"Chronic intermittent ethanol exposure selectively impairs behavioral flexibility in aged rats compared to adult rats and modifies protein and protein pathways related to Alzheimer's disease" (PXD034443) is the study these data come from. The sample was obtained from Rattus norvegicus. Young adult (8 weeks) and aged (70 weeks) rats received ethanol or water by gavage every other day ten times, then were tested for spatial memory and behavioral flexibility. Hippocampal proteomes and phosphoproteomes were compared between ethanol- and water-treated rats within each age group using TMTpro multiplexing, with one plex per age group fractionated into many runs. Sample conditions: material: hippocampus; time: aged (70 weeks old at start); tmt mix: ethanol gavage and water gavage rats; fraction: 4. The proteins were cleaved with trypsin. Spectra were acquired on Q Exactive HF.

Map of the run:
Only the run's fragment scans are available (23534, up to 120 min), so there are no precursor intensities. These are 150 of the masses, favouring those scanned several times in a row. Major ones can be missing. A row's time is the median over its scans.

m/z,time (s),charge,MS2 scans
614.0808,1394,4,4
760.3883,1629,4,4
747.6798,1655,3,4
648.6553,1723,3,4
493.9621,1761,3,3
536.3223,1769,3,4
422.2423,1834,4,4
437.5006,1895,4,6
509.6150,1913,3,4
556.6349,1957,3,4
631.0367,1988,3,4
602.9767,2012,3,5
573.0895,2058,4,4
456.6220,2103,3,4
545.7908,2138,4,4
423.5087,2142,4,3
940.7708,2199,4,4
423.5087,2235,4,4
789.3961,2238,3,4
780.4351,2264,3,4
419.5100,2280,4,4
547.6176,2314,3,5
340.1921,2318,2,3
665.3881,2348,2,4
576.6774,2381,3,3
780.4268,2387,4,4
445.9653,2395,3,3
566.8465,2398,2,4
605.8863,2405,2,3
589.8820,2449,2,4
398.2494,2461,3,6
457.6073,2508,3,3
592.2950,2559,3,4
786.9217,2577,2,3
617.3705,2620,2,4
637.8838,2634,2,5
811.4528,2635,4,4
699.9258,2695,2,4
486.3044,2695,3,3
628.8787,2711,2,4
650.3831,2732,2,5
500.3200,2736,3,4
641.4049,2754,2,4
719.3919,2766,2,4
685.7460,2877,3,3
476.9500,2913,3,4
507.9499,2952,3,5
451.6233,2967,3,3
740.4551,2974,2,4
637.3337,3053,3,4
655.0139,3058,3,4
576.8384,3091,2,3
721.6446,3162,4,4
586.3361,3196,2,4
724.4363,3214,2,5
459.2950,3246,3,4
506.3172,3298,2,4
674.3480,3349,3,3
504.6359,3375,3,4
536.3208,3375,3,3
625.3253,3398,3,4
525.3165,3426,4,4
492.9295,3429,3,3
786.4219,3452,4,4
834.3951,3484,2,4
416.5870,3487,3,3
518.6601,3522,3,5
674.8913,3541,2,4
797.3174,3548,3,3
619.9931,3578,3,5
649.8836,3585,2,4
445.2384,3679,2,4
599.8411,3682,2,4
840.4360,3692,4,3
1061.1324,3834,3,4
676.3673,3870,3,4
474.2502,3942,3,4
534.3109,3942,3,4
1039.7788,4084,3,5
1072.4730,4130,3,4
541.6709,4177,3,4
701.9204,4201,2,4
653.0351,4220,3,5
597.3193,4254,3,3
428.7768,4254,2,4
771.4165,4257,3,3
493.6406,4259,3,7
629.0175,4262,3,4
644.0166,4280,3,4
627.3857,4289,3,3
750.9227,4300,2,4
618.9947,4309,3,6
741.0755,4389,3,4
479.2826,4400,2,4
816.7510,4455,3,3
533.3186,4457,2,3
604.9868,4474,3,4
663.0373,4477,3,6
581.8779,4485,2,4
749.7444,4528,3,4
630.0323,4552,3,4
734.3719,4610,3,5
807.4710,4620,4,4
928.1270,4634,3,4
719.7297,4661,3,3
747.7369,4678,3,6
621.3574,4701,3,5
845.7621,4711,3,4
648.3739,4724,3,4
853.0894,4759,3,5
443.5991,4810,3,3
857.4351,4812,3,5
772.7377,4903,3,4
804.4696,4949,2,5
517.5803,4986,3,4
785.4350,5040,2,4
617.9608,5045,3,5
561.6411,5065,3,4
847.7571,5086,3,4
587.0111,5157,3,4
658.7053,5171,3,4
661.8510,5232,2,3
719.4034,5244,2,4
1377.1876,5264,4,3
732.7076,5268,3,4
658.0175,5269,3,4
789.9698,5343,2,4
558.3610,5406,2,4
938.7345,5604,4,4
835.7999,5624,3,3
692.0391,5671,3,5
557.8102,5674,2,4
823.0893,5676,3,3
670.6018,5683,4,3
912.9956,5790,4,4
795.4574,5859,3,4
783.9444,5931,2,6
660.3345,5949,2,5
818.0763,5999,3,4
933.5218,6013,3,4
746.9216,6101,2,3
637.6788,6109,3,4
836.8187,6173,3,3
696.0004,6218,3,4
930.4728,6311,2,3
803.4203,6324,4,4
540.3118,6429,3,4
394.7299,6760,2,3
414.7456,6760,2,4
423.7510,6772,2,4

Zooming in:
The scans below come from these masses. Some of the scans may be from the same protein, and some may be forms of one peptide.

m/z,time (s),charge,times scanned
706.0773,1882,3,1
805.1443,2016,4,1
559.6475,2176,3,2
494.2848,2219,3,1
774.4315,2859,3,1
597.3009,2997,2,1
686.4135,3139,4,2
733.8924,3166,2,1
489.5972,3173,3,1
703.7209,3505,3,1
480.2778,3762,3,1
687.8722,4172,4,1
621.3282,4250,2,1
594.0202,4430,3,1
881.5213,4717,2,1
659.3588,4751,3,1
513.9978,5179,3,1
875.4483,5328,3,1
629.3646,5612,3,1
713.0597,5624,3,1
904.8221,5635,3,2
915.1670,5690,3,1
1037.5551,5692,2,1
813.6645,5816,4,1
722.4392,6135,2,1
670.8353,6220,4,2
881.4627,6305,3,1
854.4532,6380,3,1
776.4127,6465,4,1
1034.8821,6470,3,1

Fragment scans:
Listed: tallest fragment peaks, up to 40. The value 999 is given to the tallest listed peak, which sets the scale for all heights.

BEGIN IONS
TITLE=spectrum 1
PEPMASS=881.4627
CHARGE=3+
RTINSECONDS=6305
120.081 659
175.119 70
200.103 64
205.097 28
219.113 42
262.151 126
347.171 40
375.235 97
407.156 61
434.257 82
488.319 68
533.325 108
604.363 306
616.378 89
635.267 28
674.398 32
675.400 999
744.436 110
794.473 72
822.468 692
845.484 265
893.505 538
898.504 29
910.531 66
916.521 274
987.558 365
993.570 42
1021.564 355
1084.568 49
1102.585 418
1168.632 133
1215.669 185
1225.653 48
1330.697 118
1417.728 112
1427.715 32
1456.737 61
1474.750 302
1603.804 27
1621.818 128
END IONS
Peptide matches:
* [TMTpro]-EVAAFAQFGSDLDAATQQLLSR | firm, 99%
Labelled peaks:
* 675.40 = b4
* 822.47 = b5
* 120.08 = imm F
* 893.51 = b6
* 1102.59 = y10
* 987.56 = y9
* 1021.56 = b7
* 604.36 = b3
* 1474.75 = y14
* 916.52 = y8
* 845.48 = y7
* 1215.67 = y11
* 1168.63 = b8
* 1621.82 = y15
* 262.15 = y2
* 1330.70 = y12
* 1417.73 = y13
* 744.44 = y6
* 533.33 = b2
* 375.24 = y3
* 616.38 = y5
* 434.26 = b1
* 794.47 = a5
* 175.12 = y1
* 488.32 = y4
* 200.10 = internal-AQ
* 407.16 = internal-FGSD
* 1456.74 = y14-H2O
* 1084.57 = y10-H2O
* 1225.65 = b9
* 219.11 = internal-AF
* 993.57 = a7
* 347.17 = internal-FAQ
* 1427.72 = b11
* 898.50 = y8-H2O
* 205.10 = internal-FG
* 1603.80 = y15-H2O

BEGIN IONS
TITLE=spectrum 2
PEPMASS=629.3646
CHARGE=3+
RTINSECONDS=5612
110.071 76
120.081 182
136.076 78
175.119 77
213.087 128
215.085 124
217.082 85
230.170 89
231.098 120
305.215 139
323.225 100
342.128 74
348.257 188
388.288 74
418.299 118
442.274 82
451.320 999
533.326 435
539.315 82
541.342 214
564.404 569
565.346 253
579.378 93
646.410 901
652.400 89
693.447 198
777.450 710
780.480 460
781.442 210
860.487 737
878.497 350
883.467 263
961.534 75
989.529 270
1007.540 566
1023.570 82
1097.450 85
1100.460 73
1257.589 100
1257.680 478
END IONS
Peptide matches:
* [TMTpro]-LDLMTEVSELK[TMTpro] | firm, 99%
Labelled peaks:
* 451.32 = y1
* 646.41 = b3
* 860.49 = b5-H2O
* 777.45 = b4
* 564.40 = y2
* 1007.54 = b6
* 780.48 = y4
* 533.33 = b2
* 878.50 = b5
* 989.53 = b6-H2O
* 693.45 = y3
* 305.22 = whole tag
* 213.09 = internal-TE-H2O
* 231.10 = internal-TE
* 418.30 = b1
* 217.08 = internal-SE

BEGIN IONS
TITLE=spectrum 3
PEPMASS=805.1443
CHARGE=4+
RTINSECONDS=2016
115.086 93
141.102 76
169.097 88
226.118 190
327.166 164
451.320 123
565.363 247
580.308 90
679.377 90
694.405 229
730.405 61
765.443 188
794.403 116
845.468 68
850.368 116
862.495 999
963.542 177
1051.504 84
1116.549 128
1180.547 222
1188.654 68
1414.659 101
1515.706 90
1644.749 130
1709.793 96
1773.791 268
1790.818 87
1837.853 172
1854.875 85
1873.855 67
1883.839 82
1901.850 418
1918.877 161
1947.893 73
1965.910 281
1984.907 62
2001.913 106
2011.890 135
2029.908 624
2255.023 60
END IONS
Peptide matches:
* [TMTpro]-M[Oxidation]QVDQEEPHTEEQQPQTPAENK[TMTpro] | firm, 99%
Labelled peaks:
* 862.50 = y5
* 2029.91 = b14
* 1901.85 = b13
* 1965.91 = b14-CH4SO
* 1773.79 = b12
* 565.36 = y2
* 694.41 = y3
* 1180.55 = b7
* 226.12 = internal-QP
* 765.44 = y4
* 963.54 = y6
* 1837.85 = b13-CH4SO
* 327.17 = internal-PQT
* 2011.89 = b14-H2O
* 1644.75 = b11
* 1116.55 = b7-CH4SO
* 451.32 = y1
* 794.40 = b4
* 2001.91 = a14
* 1414.66 = b9
* 1709.79 = b12-CH4SO
* 1515.71 = b10
* 580.31 = b2
* 679.38 = b3
* 169.10 = internal-PA
* 1051.50 = b6
* 1883.84 = b13-H2O
* 141.10 = internal-PA-CO
* 845.47 = y5-NH3
* 1188.65 = y8
* 1873.86 = a13
* 730.41 = b4-CH4SO
* 2255.02 = b16

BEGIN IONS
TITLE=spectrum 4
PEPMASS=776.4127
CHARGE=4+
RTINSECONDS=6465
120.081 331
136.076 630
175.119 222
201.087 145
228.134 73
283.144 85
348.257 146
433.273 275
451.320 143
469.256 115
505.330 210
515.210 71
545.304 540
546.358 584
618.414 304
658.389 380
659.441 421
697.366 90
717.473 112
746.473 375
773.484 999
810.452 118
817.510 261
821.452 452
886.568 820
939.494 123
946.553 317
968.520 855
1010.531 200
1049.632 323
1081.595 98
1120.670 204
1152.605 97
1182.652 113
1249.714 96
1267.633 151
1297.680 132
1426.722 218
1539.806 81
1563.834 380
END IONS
Peptide matches:
* [TMTpro]-QILNLYAEENAIEDTIFYLGEALR | firm, 99%
Labelled peaks:
* 773.48 = b4
* 968.52 = y8
* 886.57 = b5
* 136.08 = imm Y
* 546.36 = b2
* 545.30 = y5
* 821.45 = y7
* 659.44 = b3
* 1563.83 = b11
* 658.39 = y6
* 120.08 = imm F
* 1049.63 = b6
* 433.27 = b1
* 175.12 = y1
* 1426.72 = y12
* 1120.67 = b7
* 201.09 = internal-AE
* 1297.68 = y11
* 1182.65 = y10
* 1081.60 = y9
* 1249.71 = b8
* 1539.81 = y13
* 228.13 = internal-LN

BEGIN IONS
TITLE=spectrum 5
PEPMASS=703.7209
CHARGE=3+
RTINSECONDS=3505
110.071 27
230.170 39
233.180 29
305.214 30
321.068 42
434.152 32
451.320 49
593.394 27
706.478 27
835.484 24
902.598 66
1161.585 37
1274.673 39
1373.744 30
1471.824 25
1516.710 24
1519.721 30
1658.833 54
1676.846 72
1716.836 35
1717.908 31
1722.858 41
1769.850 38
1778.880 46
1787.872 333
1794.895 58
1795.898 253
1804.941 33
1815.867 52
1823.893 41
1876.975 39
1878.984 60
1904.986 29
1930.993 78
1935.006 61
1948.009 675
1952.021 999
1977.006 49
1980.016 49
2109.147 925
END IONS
Peptide matches:
* [TMTpro]-SSGTVVLAQC[Carbamidomethyl]TVEK[TMTpro] + a sodium ion in place of a proton (+21.982 Da) (site open) | tentative, 40%
* none of these | tentative, 60%
Labelled peaks:
* 2109.15 = precursor
* 1658.83 = b13
* 451.32 = y1
* 1274.67 = y8
* 1161.59 = y7
* 1717.91 = y13
* 305.21 = whole tag
* 1373.74 = y9
* 835.48 = b6

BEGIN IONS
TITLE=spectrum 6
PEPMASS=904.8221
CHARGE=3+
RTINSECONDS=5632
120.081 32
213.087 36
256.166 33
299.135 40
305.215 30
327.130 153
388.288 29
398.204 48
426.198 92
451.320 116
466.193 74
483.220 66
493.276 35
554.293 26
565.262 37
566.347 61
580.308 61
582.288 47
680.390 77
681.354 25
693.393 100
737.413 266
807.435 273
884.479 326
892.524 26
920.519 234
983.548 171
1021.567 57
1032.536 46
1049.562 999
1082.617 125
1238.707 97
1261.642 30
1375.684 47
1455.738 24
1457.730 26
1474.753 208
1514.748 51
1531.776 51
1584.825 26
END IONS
Peptide matches:
* [TMTpro]-GMSLNLEPDNVGVVVFGNDK[TMTpro] | firm, 99%
Labelled peaks:
* 1049.56 = b7
* 884.48 = y5
* 807.44 = b5
* 737.41 = y4
* 920.52 = b6
* 1474.75 = b11
* 983.55 = y6
* 327.13 = internal-PDN
* 1082.62 = y7
* 451.32 = y1
* 693.39 = b4
* 1238.71 = y9
* 426.20 = internal-PDNV
* 680.39 = y3
* 483.22 = internal-PDNVG
* 566.35 = y2
* 580.31 = b3
* 1021.57 = a7
* 1514.75 = b12-NH3
* 1531.78 = b12
* 1375.68 = b10
* 582.29 = internal-PDNVGV
* 1032.54 = b7-NH3
* 213.09 = internal-PD
* 493.28 = b2
* 256.17 = internal-VGV
* 120.08 = imm F
* 305.22 = whole tag
* 1261.64 = b9
* 1457.73 = b11-NH3
* 892.52 = a6

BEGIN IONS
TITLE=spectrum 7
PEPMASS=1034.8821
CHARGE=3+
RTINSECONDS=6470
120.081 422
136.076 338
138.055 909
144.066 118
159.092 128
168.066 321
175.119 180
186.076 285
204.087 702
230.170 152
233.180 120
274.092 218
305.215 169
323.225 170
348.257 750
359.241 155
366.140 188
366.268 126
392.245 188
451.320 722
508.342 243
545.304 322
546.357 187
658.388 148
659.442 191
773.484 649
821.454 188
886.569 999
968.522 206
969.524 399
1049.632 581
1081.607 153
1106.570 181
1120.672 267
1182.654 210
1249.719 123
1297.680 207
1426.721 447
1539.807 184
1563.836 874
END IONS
The same neutral mass as scan 4, in a different charge state and at about the same time. The peaks in common include that scan's y6, y7, y8, y9, y10, y11, y12 and y13.
Peptide matches:
* [TMTpro]-QILNLYAEENAIEDTIFYLGEALR | firm, 99%
Labelled peaks:
* 886.57 = b5
* 1563.84 = b11
* 773.48 = b4
* 1049.63 = b6
* 1426.72 = y12
* 120.08 = imm F
* 136.08 = imm Y
* 545.30 = y5
* 1120.67 = b7
* 1182.65 = y10
* 1297.68 = y11
* 968.52 = y8
* 659.44 = b3
* 821.45 = y7
* 546.36 = b2
* 1539.81 = y13
* 175.12 = y1
* 305.22 = whole tag
* 359.24 = y3
* 1081.61 = y9
* 658.39 = y6
* 1249.72 = b8

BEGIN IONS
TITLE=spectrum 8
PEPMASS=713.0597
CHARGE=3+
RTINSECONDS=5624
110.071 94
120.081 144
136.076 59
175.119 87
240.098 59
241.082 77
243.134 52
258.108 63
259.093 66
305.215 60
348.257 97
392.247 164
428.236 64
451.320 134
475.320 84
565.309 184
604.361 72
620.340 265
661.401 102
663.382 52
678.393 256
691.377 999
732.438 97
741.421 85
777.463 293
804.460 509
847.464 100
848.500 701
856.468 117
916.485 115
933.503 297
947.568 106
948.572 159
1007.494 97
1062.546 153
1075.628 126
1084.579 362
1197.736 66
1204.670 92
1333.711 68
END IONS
Peptide matches:
* [TMTpro]-SPMAIEEQVAVIYAGVR | firm, 99%
Labelled peaks:
* 691.38 = b4
* 848.50 = y8
* 804.46 = b5
* 933.50 = b6
* 777.46 = y7
* 620.34 = b3
* 678.39 = y6
* 565.31 = y5
* 392.25 = b1
* 1062.55 = b7
* 1075.63 = y10
* 947.57 = y9
* 1204.67 = y11
* 175.12 = y1
* 241.08 = internal-EE-H2O
* 1333.71 = y12
* 259.09 = internal-EE
* 258.11 = internal-EQ
* 305.22 = whole tag
* 136.08 = imm Y
* 240.10 = internal-EQ-H2O
* 243.13 = internal-IE
* 663.38 = a4

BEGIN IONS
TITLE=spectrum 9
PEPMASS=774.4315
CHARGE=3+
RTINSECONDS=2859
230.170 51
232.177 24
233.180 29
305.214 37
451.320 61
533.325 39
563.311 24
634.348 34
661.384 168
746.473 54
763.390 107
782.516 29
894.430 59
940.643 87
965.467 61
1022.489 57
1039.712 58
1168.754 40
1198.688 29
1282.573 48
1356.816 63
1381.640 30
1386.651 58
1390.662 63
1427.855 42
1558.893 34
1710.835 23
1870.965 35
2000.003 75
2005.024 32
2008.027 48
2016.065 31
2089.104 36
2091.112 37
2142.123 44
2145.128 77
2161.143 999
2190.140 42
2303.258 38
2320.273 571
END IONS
Peptide matches:
* [TMTpro]-GSNAEMAGMEVGK[TMTpro]K[TMTpro] | firm, 99%
Labelled peaks:
* 763.39 = b5
* 940.64 = y3
* 1356.82 = y7
* 965.47 = b7
* 451.32 = y1
* 894.43 = b6
* 1039.71 = y4
* 1022.49 = b8
* 1282.57 = b10
* 1427.86 = y8
* 1168.75 = y5
* 305.21 = whole tag
* 1870.97 = b13
* 1558.89 = y9
* 634.35 = b4
* 1381.64 = b11
* 563.31 = b3

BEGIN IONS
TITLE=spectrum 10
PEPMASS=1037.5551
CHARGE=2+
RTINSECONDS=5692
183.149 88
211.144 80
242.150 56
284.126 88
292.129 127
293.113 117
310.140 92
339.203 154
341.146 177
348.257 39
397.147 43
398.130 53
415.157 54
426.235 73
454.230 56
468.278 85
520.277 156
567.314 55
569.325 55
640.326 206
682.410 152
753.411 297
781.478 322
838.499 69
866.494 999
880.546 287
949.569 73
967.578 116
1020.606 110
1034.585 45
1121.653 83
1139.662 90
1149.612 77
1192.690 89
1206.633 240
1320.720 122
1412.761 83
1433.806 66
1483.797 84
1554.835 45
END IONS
Peptide matches:
* [TMTpro]-YTIVVSATASDAAPLQY | firm, 99%
Labelled peaks:
* 781.48 = b4
* 880.55 = b5
* 520.28 = y4
* 339.20 = internal-PLQ
* 682.41 = b3
* 292.13 = y2-H2O
* 293.11 = y2-NH3
* 967.58 = b6
* 1020.61 = b7-H2O
* 310.14 = y2
* 1139.66 = b8
* 1192.69 = b9-H2O
* 468.28 = b1
* 1483.80 = b12
* 1121.65 = b8-H2O
* 1412.76 = b11
* 949.57 = b6-H2O
* 569.33 = b2
* 1554.84 = b13

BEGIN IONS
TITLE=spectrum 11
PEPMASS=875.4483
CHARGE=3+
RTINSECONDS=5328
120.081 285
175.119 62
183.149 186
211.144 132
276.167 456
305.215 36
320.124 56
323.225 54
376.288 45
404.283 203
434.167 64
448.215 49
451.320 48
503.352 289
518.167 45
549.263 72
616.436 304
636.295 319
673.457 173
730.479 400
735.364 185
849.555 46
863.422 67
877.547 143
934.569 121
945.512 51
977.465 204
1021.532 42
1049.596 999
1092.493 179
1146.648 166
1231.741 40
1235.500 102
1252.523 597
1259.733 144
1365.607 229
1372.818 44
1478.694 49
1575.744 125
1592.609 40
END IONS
Peptide matches:
* [TMTpro]-VVIGGFGDPLIC[Carbamidomethyl]DNQVSTGDTR | firm, 99%
Labelled peaks:
* 1049.60 = b8
* 1252.52 = y11
* 276.17 = y2
* 730.48 = b5
* 636.30 = y6
* 616.44 = b3
* 503.35 = b2
* 120.08 = imm F
* 1365.61 = y12
* 977.47 = y9
* 404.28 = b1
* 183.15 = internal-PL-CO
* 735.36 = y7
* 1092.49 = y10
* 673.46 = b4
* 1146.65 = b9
* 1259.73 = b10
* 877.55 = b6
* 211.14 = internal-PL
* 1575.74 = y14
* 934.57 = b7
* 1235.50 = y11-NH3
* 549.26 = y5
* 863.42 = y8
* 175.12 = y1
* 320.12 = internal-FGD
* 1478.69 = y13
* 448.22 = y4
* 849.56 = a6
* 518.17 = internal-C[Carbamidomethyl]DNQ
* 376.29 = a1
* 1372.82 = b11
* 1231.74 = a10
* 305.22 = whole tag

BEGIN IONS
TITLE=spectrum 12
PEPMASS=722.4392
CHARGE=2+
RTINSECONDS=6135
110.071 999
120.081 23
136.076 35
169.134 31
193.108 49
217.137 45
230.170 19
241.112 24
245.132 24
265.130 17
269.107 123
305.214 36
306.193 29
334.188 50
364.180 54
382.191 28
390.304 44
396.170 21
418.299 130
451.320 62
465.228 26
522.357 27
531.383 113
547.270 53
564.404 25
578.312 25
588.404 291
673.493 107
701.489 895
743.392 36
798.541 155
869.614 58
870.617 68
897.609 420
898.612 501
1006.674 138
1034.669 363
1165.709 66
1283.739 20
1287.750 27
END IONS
Peptide matches:
* [TMTpro]-LIGLPVHMLF | firm, 99%
Labelled peaks:
* 110.07 = imm H
* 701.49 = b4
* 897.61 = b6
* 1034.67 = b7
* 588.40 = b3
* 798.54 = b5
* 1006.67 = a7
* 418.30 = b1
* 269.11 = internal-HM
* 531.38 = b2
* 673.49 = a4
* 1165.71 = b8
* 869.61 = a6
* 547.27 = y4
* 334.19 = internal-PVH
* 217.14 = internal-ML-CO
* 390.30 = a1
* 743.39 = y6
* 305.21 = whole tag
* 382.19 = internal-HML
* 465.23 = internal-PVHM
* 578.31 = internal-PVHML
* 241.11 = internal-HM-CO
* 245.13 = internal-ML
* 120.08 = imm F

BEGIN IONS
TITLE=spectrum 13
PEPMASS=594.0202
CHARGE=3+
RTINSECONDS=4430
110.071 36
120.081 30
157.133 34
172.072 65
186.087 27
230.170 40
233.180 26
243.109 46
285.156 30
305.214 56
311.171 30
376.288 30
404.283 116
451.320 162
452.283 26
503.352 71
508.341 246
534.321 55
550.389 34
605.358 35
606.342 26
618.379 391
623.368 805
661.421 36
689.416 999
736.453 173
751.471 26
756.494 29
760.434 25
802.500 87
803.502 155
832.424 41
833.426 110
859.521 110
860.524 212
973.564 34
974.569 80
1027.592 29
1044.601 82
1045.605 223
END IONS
Peptide matches:
* [TMTpro]-VVDALGNAIDGK[TMTpro] | firm, 99%
Labelled peaks:
* 689.42 = b4
* 623.37 = y3
* 618.38 = b3
* 508.34 = y2
* 736.45 = y4
* 451.32 = y1
* 404.28 = b1
* 859.52 = b6
* 802.50 = b5
* 1044.60 = b8
* 503.35 = b2
* 172.07 = internal-GN
* 305.21 = whole tag
* 243.11 = internal-GNA
* 661.42 = a4
* 605.36 = y3-H2O
* 973.56 = b7
* 285.16 = internal-LGN
* 376.29 = a1
* 186.09 = internal-NA
* 606.34 = y3-NH3

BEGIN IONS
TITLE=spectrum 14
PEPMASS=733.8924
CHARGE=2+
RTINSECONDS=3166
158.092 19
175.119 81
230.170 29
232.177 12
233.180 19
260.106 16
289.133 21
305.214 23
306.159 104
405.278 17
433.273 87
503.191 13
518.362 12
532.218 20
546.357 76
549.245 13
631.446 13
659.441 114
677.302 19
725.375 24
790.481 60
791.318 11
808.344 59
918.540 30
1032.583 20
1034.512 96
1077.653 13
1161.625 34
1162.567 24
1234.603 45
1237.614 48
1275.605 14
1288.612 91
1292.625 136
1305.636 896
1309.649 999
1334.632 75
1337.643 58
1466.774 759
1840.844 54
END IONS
Peptide matches:
* [TMTpro]-QLIMQNEMR | firm, 99%
Labelled peaks:
* 1466.77 = precursor
* 659.44 = b3
* 306.16 = y2
* 1034.51 = y8
* 433.27 = b1
* 175.12 = y1
* 546.36 = b2
* 790.48 = b4
* 808.34 = y6
* 1161.63 = b7
* 918.54 = b5
* 725.38 = precursor-NH3^2+
* 305.21 = whole tag
* 289.13 = y2-NH3
* 532.22 = y4-NH3
* 1032.58 = b6
* 677.30 = y5
* 158.09 = y1-NH3
* 405.28 = a1
* 549.25 = y4
* 503.19 = internal-MQNE
* 631.45 = a3
* 518.36 = a2
* 791.32 = y6-NH3

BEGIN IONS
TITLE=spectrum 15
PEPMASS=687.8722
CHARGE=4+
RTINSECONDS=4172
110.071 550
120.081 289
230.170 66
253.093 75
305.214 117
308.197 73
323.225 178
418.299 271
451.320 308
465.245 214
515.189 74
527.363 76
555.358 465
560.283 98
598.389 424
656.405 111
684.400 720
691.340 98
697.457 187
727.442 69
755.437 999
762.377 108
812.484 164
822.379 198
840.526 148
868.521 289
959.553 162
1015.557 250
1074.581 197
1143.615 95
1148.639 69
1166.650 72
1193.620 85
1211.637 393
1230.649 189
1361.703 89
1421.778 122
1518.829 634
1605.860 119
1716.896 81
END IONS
Peptide matches:
* [TMTpro]-IHEAIM[Oxidation]QSPPIHDFDVFK[TMTpro] | firm, 99%
Labelled peaks:
* 755.44 = b4
* 684.40 = b3
* 1518.83 = y10
* 110.07 = imm H
* 555.36 = b2
* 598.39 = y2
* 1211.64 = y7
* 451.32 = y1
* 120.08 = imm F
* 868.52 = b5
* 418.30 = b1
* 1015.56 = b6
* 1074.58 = y6
* 1230.65 = b8
* 697.46 = y3
* 812.48 = y4
* 959.55 = y5
* 840.53 = a5
* 1421.78 = y9
* 1605.86 = y11
* 305.21 = whole tag
* 656.41 = a3
* 560.28 = internal-PPIHD
* 1143.62 = b7
* 1193.62 = y7-H2O
* 1716.90 = y12-NH3
* 527.36 = a2
* 253.09 = internal-HD
* 515.19 = internal-HDFD
* 308.20 = internal-PPI
* 1166.65 = b8-CH4SO
* 727.44 = a4

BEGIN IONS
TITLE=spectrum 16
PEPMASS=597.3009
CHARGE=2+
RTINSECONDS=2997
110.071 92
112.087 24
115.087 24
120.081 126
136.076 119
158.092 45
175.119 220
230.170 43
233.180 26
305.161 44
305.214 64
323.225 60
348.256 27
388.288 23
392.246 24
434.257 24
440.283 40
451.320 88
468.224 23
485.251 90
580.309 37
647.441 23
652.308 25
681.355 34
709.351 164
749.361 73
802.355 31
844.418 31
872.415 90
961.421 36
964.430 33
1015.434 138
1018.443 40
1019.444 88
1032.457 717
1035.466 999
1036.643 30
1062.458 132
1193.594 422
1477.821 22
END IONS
Peptide matches:
* [TMTpro]-SMGEYFR | firm, 98%
Labelled peaks:
* 1193.59 = precursor
* 175.12 = y1
* 709.35 = b4
* 120.08 = imm F
* 136.08 = imm Y
* 872.42 = b5
* 485.25 = y3
* 305.21 = whole tag
* 158.09 = y1-NH3
* 305.16 = y2-NH3
* 580.31 = b3
* 681.36 = a4
* 802.36 = y6
* 844.42 = a5
* 392.25 = b1
* 112.09 = imm R-NH3
* 468.22 = y3-NH3

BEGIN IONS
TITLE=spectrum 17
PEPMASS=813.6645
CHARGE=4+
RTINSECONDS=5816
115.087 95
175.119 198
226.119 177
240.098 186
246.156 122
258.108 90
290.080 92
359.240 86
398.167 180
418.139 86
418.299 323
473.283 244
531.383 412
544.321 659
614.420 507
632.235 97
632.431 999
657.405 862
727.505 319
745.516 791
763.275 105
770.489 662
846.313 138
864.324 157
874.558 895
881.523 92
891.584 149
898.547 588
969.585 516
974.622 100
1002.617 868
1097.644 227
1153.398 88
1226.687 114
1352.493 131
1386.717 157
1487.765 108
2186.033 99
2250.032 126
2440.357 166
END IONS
Peptide matches:
* [TMTpro]-LLTLEQPQGDSM[Oxidation]MTC[Carbamidomethyl]EQAQLLANLAR | tentative, 50%
* [TMTpro]-LLTLEQPQGDSMM[Oxidation]TC[Carbamidomethyl]EQAQLLANLAR | tentative, 45%
Positional isomers that this scan does not fully resolve.
Labelled peaks under the best match:
* 632.43 = b3
* 874.56 = b5
* 1002.62 = b6
* 657.41 = y6
* 745.52 = b4
* 770.49 = y7
* 544.32 = y5
* 898.55 = y8
* 969.59 = y9
* 614.42 = b3-H2O
* 531.38 = b2
* 418.30 = b1
* 727.51 = b4-H2O
* 473.28 = y4
* 1097.64 = y10
* 175.12 = y1
* 240.10 = internal-EQ-H2O
* 398.17 = internal-PQGD
* 226.12 = internal-QP
* 1386.72 = y12
* 2250.03 = y20
* 246.16 = y2
* 1226.69 = y11
* 1487.77 = y13
* 974.62 = a6
* 2186.03 = y20-CH4SO
* 632.24 = internal-PQGDSM[Oxidation]
* 881.52 = y8-NH3
* 290.08 = internal-C[Carbamidomethyl]E
* 258.11 = internal-EQ
* 359.24 = y3
* 418.14 = internal-C[Carbamidomethyl]EQ

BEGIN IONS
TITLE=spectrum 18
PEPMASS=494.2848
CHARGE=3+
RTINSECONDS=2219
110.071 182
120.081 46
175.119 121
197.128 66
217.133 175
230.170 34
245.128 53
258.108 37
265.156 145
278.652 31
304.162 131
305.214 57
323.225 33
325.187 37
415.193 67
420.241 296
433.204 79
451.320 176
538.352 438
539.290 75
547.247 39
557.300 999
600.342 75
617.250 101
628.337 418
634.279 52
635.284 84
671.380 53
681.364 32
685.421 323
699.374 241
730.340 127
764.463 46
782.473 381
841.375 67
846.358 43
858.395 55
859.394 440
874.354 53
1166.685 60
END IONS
Peptide matches:
* [TMTpro]-N[Deamidated]HAAPFSK[TMTpro] | firm, 99%
Labelled peaks:
* 557.30 = b2
* 538.35 = y2
* 628.34 = b3
* 782.47 = y4
* 685.42 = y3
* 420.24 = b1
* 699.37 = b4
* 110.07 = imm H
* 451.32 = y1
* 217.13 = internal-PF-CO
* 539.29 = b2-H2O
* 600.34 = a3
* 305.21 = whole tag
* 245.13 = internal-PF
* 671.38 = a4
* 120.08 = imm F
* 764.46 = y4-H2O
* 681.36 = b4-H2O

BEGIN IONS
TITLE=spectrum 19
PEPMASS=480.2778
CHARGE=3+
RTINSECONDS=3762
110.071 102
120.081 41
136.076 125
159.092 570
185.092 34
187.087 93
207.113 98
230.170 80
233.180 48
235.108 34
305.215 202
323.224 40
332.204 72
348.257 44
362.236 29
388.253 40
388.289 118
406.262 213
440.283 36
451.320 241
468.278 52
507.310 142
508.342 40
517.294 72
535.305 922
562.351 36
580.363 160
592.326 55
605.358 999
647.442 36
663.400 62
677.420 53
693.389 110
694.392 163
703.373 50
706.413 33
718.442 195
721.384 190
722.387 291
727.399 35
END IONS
Peptide matches:
* [TMTpro]-TSPWDPK[TMTpro] | tentative, 60%
* none of these | tentative, 40%
Labelled peaks:
* 159.09 = imm W
* 451.32 = y1
* 406.26 = b1
* 305.22 = whole tag
* 332.20 = y3^2+
* 663.40 = y3
* 562.35 = a3

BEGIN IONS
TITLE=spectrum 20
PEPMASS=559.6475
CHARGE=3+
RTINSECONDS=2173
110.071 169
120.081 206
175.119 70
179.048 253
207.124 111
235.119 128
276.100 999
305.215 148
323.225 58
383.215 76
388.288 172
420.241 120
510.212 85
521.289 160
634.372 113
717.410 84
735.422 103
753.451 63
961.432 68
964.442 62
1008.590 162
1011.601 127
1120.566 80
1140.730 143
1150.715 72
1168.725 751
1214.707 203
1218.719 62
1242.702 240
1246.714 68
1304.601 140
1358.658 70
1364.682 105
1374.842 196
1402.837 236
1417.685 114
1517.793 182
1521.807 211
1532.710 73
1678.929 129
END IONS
Peptide matches:
* [TMTpro]-DTLTK[TMTpro]PHPC[Carbamidomethyl] | firm, 99%
Labelled peaks:
* 276.10 = y2
* 179.05 = y1
* 110.07 = imm H
* 521.29 = b2
* 305.22 = whole tag
* 420.24 = b1
* 634.37 = b3
* 735.42 = b4
* 510.21 = y4
* 717.41 = b4-H2O

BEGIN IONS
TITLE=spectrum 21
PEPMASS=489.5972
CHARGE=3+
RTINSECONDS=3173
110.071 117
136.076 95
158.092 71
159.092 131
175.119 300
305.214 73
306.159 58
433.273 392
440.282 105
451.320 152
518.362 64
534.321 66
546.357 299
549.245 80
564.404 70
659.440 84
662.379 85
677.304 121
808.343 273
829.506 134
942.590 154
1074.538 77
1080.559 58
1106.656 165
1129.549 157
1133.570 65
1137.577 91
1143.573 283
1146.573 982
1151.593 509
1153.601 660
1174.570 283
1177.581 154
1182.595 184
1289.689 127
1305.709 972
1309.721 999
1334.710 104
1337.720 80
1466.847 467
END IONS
Same neutral mass as scan 14, in a different charge state and at about the same time. Shared peaks include scan 14's b1, b2, b3, y1, y2, y4, y5 and y6.
Peptide matches:
* [TMTpro]-QLIMQNEMR | firm, 99%
Labelled peaks:
* 433.27 = b1
* 175.12 = y1
* 546.36 = b2
* 808.34 = y6
* 677.30 = y5
* 659.44 = b3
* 549.25 = y4
* 305.21 = whole tag
* 158.09 = y1-NH3
* 518.36 = a2
* 306.16 = y2

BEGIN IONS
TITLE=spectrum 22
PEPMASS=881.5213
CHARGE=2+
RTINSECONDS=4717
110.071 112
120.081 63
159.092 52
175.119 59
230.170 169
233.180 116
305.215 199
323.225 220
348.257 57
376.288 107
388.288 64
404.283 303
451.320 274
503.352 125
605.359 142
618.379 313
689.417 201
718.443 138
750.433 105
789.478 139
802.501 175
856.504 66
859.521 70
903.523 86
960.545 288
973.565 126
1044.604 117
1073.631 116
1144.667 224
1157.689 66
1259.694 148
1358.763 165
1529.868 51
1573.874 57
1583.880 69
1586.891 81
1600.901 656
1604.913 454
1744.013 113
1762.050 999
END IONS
Against scan 13, this peptide measures about 18.01 Da lighter. The peaks in common include that scan's b2, b3, b4, b5, b6, b7, b8 and y1. Moved by the same mass: that scan's y3 to 605.36, y4 to 718.44.
Peptide matches:
* [TMTpro]-VVDALGNAID[Dehydrated]GK[TMTpro] | good, 90%
Labelled peaks:
* 1762.05 = precursor
* 618.38 = b3
* 404.28 = b1
* 960.55 = y7
* 451.32 = y1
* 1144.67 = y9
* 689.42 = b4
* 305.22 = whole tag
* 802.50 = b5
* 1358.76 = y11
* 1259.69 = y10
* 605.36 = y3
* 789.48 = y5
* 718.44 = y4
* 973.57 = b7
* 503.35 = b2
* 1044.60 = b8
* 1073.63 = y8
* 376.29 = a1
* 903.52 = y6
* 859.52 = b6
* 1157.69 = b9

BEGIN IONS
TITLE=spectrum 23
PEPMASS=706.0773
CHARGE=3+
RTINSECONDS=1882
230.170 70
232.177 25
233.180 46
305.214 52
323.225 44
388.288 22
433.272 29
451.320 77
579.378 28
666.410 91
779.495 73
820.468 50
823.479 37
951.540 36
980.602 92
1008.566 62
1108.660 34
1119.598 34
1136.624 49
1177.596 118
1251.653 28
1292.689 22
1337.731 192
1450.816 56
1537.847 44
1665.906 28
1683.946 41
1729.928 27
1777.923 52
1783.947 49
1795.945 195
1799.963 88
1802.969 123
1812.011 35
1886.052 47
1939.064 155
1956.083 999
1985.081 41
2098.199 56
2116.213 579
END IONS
Peptide matches:
* [TMTpro]-QK[TMTpro]DQGGDISQK[TMTpro] | firm, 99%
Labelled peaks:
* 2116.21 = precursor
* 1337.73 = b7
* 980.60 = b3
* 666.41 = y3
* 451.32 = y1
* 779.50 = y4
* 1008.57 = y7
* 1450.82 = b8
* 305.21 = whole tag
* 1136.62 = y8
* 1537.85 = b9
* 1683.95 = y10
* 951.54 = y6
* 1108.66 = b4
* 1119.60 = y8-NH3
* 433.27 = b1
* 1251.65 = y9
* 1665.91 = b10
* 579.38 = y2

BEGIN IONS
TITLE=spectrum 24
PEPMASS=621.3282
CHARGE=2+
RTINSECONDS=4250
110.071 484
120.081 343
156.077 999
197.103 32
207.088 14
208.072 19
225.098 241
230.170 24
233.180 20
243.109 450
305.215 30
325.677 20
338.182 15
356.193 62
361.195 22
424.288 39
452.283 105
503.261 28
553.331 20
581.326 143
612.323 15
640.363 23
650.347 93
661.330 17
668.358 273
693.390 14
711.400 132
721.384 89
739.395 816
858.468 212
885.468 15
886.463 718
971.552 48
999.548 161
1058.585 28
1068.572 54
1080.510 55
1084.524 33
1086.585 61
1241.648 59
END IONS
Peptide matches:
* [TMTpro]-FESAFLSH | firm, 99%
Labelled peaks:
* 156.08 = y1
* 739.40 = b4
* 886.46 = b5
* 110.07 = imm H
* 243.11 = y2
* 120.08 = imm F
* 668.36 = b3
* 225.10 = y2-H2O
* 858.47 = a5
* 999.55 = b6
* 581.33 = b2
* 711.40 = a4
* 452.28 = b1
* 650.35 = b3-H2O
* 721.38 = b4-H2O
* 356.19 = y3
* 1086.59 = b7
* 1241.65 = precursor
* 1068.57 = b7-H2O
* 971.55 = a6
* 424.29 = a1
* 305.22 = whole tag
* 503.26 = y4
* 1058.59 = a7
* 640.36 = a3
* 553.33 = a2
* 661.33 = y6
* 612.32 = precursor-H2O^2+
* 338.18 = y3-H2O

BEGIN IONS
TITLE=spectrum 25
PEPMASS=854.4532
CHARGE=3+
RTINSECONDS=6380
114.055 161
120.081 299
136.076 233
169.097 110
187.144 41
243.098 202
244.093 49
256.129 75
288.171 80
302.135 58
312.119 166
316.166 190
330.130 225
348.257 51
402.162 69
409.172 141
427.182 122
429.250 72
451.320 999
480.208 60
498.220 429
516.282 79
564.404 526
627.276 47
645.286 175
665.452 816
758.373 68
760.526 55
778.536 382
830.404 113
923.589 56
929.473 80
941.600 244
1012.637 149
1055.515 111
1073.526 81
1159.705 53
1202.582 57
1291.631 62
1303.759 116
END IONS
Peptide matches:
* [Acetyl]-AESPAFLSAQDVGSFAYLTIK[TMTpro] | firm, 99%
Labelled peaks:
* 451.32 = y1
* 665.45 = y3
* 564.40 = y2
* 498.22 = b5
* 778.54 = y4
* 120.08 = imm F
* 941.60 = y5
* 136.08 = imm Y
* 330.13 = b3
* 243.10 = b2
* 316.17 = internal-PAF
* 645.29 = b6
* 312.12 = b3-H2O
* 114.06 = b1
* 1012.64 = y6
* 409.17 = b4-H2O
* 427.18 = b4
* 1303.76 = y9
* 169.10 = internal-PA
* 516.28 = internal-PAFLS
* 256.13 = internal-SPA
* 429.25 = internal-PAFL
* 402.16 = internal-SAQD
* 758.37 = b7
* 480.21 = b5-H2O
* 302.14 = a3
* 923.59 = y5-H2O
* 760.53 = y4-H2O
* 1159.71 = y7
* 244.09 = internal-QD
* 627.28 = b6-H2O

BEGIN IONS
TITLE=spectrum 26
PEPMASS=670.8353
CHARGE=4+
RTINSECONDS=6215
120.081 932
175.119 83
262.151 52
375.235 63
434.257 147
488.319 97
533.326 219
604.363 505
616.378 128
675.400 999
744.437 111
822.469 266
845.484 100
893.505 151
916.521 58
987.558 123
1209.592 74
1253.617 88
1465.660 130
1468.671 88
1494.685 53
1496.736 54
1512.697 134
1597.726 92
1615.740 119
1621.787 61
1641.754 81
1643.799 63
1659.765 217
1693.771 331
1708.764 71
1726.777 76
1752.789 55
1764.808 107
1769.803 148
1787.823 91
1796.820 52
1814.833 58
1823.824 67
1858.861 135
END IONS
Compared with scan 1, this peptide measures about 37.95 Da heavier. Recurring here: that scan's y2, y3, y4, y5, y6, y7, y8 and y9. Moved by the same mass: scan 1's b11 to 1465.66, y14 to 1512.70, y15 to 1659.77.
Peptide matches:
* [TMTpro]-EVAAFAQFGSDLDAATQQLLSR with a calcium ion in place of two protons (+37.947 Da); the site is not settled | good, 90%
Labelled peaks:
* 675.40 = b4
* 120.08 = imm F
* 604.36 = b3
* 1693.77 = b13
* 822.47 = b5
* 533.33 = b2
* 1659.77 = y15
* 893.51 = b6
* 1769.80 = y16-H2O
* 434.26 = b1
* 1858.86 = y17
* 1512.70 = y14
* 1465.66 = b11
* 616.38 = y5
* 987.56 = y9
* 744.44 = y6
* 1764.81 = b14
* 845.48 = y7
* 488.32 = y4
* 1787.82 = y16
* 175.12 = y1
* 1641.75 = y15-H2O
* 375.24 = y3
* 916.52 = y8
* 1494.69 = y14-H2O
* 262.15 = y2

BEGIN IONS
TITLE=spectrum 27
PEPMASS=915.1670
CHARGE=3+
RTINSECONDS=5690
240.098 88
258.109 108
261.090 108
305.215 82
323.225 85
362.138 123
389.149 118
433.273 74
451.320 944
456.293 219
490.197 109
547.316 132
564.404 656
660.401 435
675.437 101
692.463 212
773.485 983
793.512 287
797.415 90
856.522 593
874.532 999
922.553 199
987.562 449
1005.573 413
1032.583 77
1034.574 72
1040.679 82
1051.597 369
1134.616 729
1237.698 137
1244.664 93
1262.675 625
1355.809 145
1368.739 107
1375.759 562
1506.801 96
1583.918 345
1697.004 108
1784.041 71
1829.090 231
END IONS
Peptide matches:
* [TMTpro]-QNLLTMEQIMSVEETQIK[TMTpro] | firm, 99%
Labelled peaks:
* 874.53 = b5
* 773.49 = b4
* 451.32 = y1
* 1134.62 = b7
* 564.40 = y2
* 1262.68 = b8
* 856.52 = b5-H2O
* 1375.76 = b9
* 987.56 = b6-H2O
* 660.40 = b3
* 1005.57 = b6
* 1051.60 = y6
* 793.51 = y4
* 692.46 = y3
* 922.55 = y5
* 1237.70 = y8
* 547.32 = b2
* 362.14 = internal-TME
* 389.15 = internal-MEQ
* 490.20 = internal-TMEQ
* 258.11 = internal-EQ
* 261.09 = internal-ME
* 1368.74 = y9
* 675.44 = y3-NH3
* 1506.80 = b10
* 1244.66 = b8-H2O
* 240.10 = internal-EQ-H2O
* 305.22 = whole tag
* 433.27 = b1
* 1034.57 = y6-NH3

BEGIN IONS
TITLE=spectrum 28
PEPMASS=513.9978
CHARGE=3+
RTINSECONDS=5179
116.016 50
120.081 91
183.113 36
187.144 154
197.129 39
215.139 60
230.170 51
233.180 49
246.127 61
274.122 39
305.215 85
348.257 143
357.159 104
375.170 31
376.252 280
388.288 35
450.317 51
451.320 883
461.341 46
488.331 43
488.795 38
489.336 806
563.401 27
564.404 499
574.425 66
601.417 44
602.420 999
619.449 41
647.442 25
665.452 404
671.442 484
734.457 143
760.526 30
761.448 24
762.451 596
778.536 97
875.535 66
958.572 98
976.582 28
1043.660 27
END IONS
Peptide matches:
* [TMTpro]-ALLC[Carbamidomethyl]LTLK[TMTpro] | firm, 99%
Labelled peaks:
* 602.42 = b3
* 451.32 = y1
* 489.34 = b2
* 762.45 = b4
* 564.40 = y2
* 665.45 = y3
* 376.25 = b1
* 187.14 = internal-LT-CO
* 348.26 = a1
* 734.46 = a4
* 357.16 = internal-C[Carbamidomethyl]LT-H2O
* 958.57 = b6-H2O
* 778.54 = y4
* 305.22 = whole tag
* 574.43 = a3
* 875.54 = b5
* 246.13 = internal-LC[Carbamidomethyl]-CO
* 215.14 = internal-LT
* 461.34 = a2
* 197.13 = internal-LT-H2O
* 274.12 = internal-LC[Carbamidomethyl]
* 375.17 = internal-C[Carbamidomethyl]LT
* 760.53 = y4-H2O
* 976.58 = b6
* 647.44 = y3-H2O

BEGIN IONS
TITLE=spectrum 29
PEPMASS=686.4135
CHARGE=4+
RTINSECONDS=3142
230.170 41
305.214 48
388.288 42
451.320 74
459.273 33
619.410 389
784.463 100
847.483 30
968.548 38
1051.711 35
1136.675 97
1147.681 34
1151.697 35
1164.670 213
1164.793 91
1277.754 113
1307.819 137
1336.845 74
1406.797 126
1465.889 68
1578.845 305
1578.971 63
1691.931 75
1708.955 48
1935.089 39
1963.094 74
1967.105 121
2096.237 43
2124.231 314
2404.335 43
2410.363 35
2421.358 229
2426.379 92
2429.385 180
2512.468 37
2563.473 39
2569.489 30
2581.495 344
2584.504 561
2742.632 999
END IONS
Peptide matches:
* [TMTpro]-PRPEPSPVIEGDLK[TMTpro]PAK[TMTpro] | firm, 99%
Labelled peaks:
* 2742.63 = precursor
* 619.41 = y3
* 2124.23 = b14
* 1578.85 = b12
* 1164.67 = b8
* 1406.80 = b10
* 1277.75 = b9
* 784.46 = b4
* 1136.68 = a8
* 1164.79 = y5
* 1691.93 = b13
* 451.32 = y1
* 1336.85 = y7
* 1465.89 = y8
* 1578.97 = y9
* 305.21 = whole tag
* 2096.24 = a14
* 968.55 = b6
* 1051.71 = y4

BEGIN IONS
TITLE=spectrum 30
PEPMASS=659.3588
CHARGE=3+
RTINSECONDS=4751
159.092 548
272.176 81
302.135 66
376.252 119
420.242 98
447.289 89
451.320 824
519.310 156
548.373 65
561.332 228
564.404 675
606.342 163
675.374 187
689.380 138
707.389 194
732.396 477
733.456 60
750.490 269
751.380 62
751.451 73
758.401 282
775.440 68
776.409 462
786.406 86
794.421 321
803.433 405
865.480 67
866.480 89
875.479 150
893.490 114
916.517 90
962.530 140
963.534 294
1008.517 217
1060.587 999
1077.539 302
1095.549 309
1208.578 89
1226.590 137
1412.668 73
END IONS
Peptide matches:
* [TMTpro]-DVSTSVDSMWIK[TMTpro] | firm, 99%
Labelled peaks:
* 451.32 = y1
* 564.40 = y2
* 159.09 = imm W
* 776.41 = b5-H2O
* 794.42 = b5
* 1095.55 = b8
* 1077.54 = b8-H2O
* 750.49 = y3
* 1008.52 = b7
* 707.39 = b4
* 606.34 = b3
* 519.31 = b2
* 875.48 = b6-H2O
* 689.38 = b4-H2O
* 1226.59 = b9
* 893.49 = b6
* 420.24 = b1
* 1208.58 = b9-H2O
* 1412.67 = b10
* 302.14 = internal-SVD
* 733.46 = y3-NH3
Likely also present: [TMTpro]-AANNGALPPDLSYIVR/3 at m/z 659.04, with b2 447.29, b3 561.33, b4 675.37, b5 732.40, b6 803.43, y7 865.48, b7 916.52, y8 962.53

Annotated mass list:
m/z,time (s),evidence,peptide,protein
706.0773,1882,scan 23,[TMTpro]-QK[TMTpro]DQGGDISQK[TMTpro],Cacna1c
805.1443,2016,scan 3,[TMTpro]-M[Oxidation]QVDQEEPHTEEQQPQTPAENK[TMTpro],Hspa4
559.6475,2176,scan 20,[TMTpro]-DTLTK[TMTpro]PHPC[Carbamidomethyl],Cpne6
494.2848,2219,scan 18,[TMTpro]-N[Deamidated]HAAPFSK[TMTpro],Hspa4 (or a close relative)
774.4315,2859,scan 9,[TMTpro]-GSNAEMAGMEVGK[TMTpro]K[TMTpro],Prex2
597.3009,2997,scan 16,[TMTpro]-SMGEYFR,Atp5f1a
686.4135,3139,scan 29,[TMTpro]-PRPEPSPVIEGDLK[TMTpro]PAK[TMTpro],Ndufa8
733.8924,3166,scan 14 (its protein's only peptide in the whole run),[TMTpro]-QLIMQNEMR,Plgrkt (rests on one peptide)
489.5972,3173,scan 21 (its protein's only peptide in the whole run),[TMTpro]-QLIMQNEMR,Plgrkt (rests on one peptide)
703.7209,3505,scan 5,[TMTpro]-SSGTVVLAQC[Carbamidomethyl]TVEK[TMTpro] + a sodium ion in place of a proton (+21.982 Da) (site open) (only a guess),"Cpne6, if the peptide is right"
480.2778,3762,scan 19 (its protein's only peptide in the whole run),[TMTpro]-TSPWDPK[TMTpro] (uncertain),"Tsr1, if the peptide is right (rests on one peptide)"
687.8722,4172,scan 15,[TMTpro]-IHEAIM[Oxidation]QSPPIHDFDVFK[TMTpro],Armt1
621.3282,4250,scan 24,[TMTpro]-FESAFLSH,Atp5f1a
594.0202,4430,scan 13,[TMTpro]-VVDALGNAIDGK[TMTpro],Atp5f1a
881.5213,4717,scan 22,[TMTpro]-VVDALGNAID[Dehydrated]GK[TMTpro],Atp5f1a
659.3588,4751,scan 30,[TMTpro]-DVSTSVDSMWIK[TMTpro],Kit
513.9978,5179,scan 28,[TMTpro]-ALLC[Carbamidomethyl]LTLK[TMTpro],Cacna1c
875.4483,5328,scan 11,[TMTpro]-VVIGGFGDPLIC[Carbamidomethyl]DNQVSTGDTR,Agrn
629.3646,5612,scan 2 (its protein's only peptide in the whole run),[TMTpro]-LDLMTEVSELK[TMTpro],Ppfibp2 (rests on one peptide)
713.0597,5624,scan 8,[TMTpro]-SPMAIEEQVAVIYAGVR,Atp5f1a
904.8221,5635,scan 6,[TMTpro]-GMSLNLEPDNVGVVVFGNDK[TMTpro],Atp5f1a
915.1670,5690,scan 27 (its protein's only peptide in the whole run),[TMTpro]-QNLLTMEQIMSVEETQIK[TMTpro],Grk3 (rests on one peptide)
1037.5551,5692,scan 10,[TMTpro]-YTIVVSATASDAAPLQY,Atp5f1a
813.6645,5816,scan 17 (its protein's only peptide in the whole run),[TMTpro]-LLTLEQPQGDSM[Oxidation]MTC[Carbamidomethyl]EQAQLLANLAR (site uncertain),Comtd1 (rests on one peptide)
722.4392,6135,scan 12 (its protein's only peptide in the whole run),[TMTpro]-LIGLPVHMLF,Uncharacterized protein C6orf136 homolog (Q6MG12) (rests on one peptide)
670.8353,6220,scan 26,"[TMTpro]-EVAAFAQFGSDLDAATQQLLSR and a calcium ion in place of two protons (+37.947 Da), position not fixed by the fragments",Atp5f1a
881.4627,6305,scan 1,[TMTpro]-EVAAFAQFGSDLDAATQQLLSR,Atp5f1a
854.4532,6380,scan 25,[Acetyl]-AESPAFLSAQDVGSFAYLTIK[TMTpro],Armt1
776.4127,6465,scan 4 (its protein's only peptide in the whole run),[TMTpro]-QILNLYAEENAIEDTIFYLGEALR,Tsg101 (rests on one peptide)
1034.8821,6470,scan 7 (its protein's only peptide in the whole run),[TMTpro]-QILNLYAEENAIEDTIFYLGEALR,Tsg101 (rests on one peptide)

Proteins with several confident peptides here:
- Scans 1, 6, 8, 10, 13, 16, 22, 24 and 26: 7 peptides of ATP synthase F(1) complex subunit alpha, mitochondrial (Atp5f1a, P15999). These scans cover residues 104-123, 150-161, 271-287, 295-301, 442-463, 477-493 and 507-514 of its 553 residues.
- Scans 3 and 18: 2 peptides of Heat shock 70 kDa protein 4 (Hspa4, O88600). These scans cover residues 423-430 and 522-543 of its 840 residues. 1 of the peptides could also come from a close relative.
- Scans 15 and 25: 2 peptides of Damage-control phosphatase ARMT1 (Armt1, Q6AYT5). These scans cover residues 2-22 and 124-141 of its 439 residues.
- Scans 23 and 28: 2 peptides of Voltage-dependent L-type calcium channel subunit alpha-1C (Cacna1c, P22002). These scans cover residues 133-140 and 1936-1946 of its 2169 residues.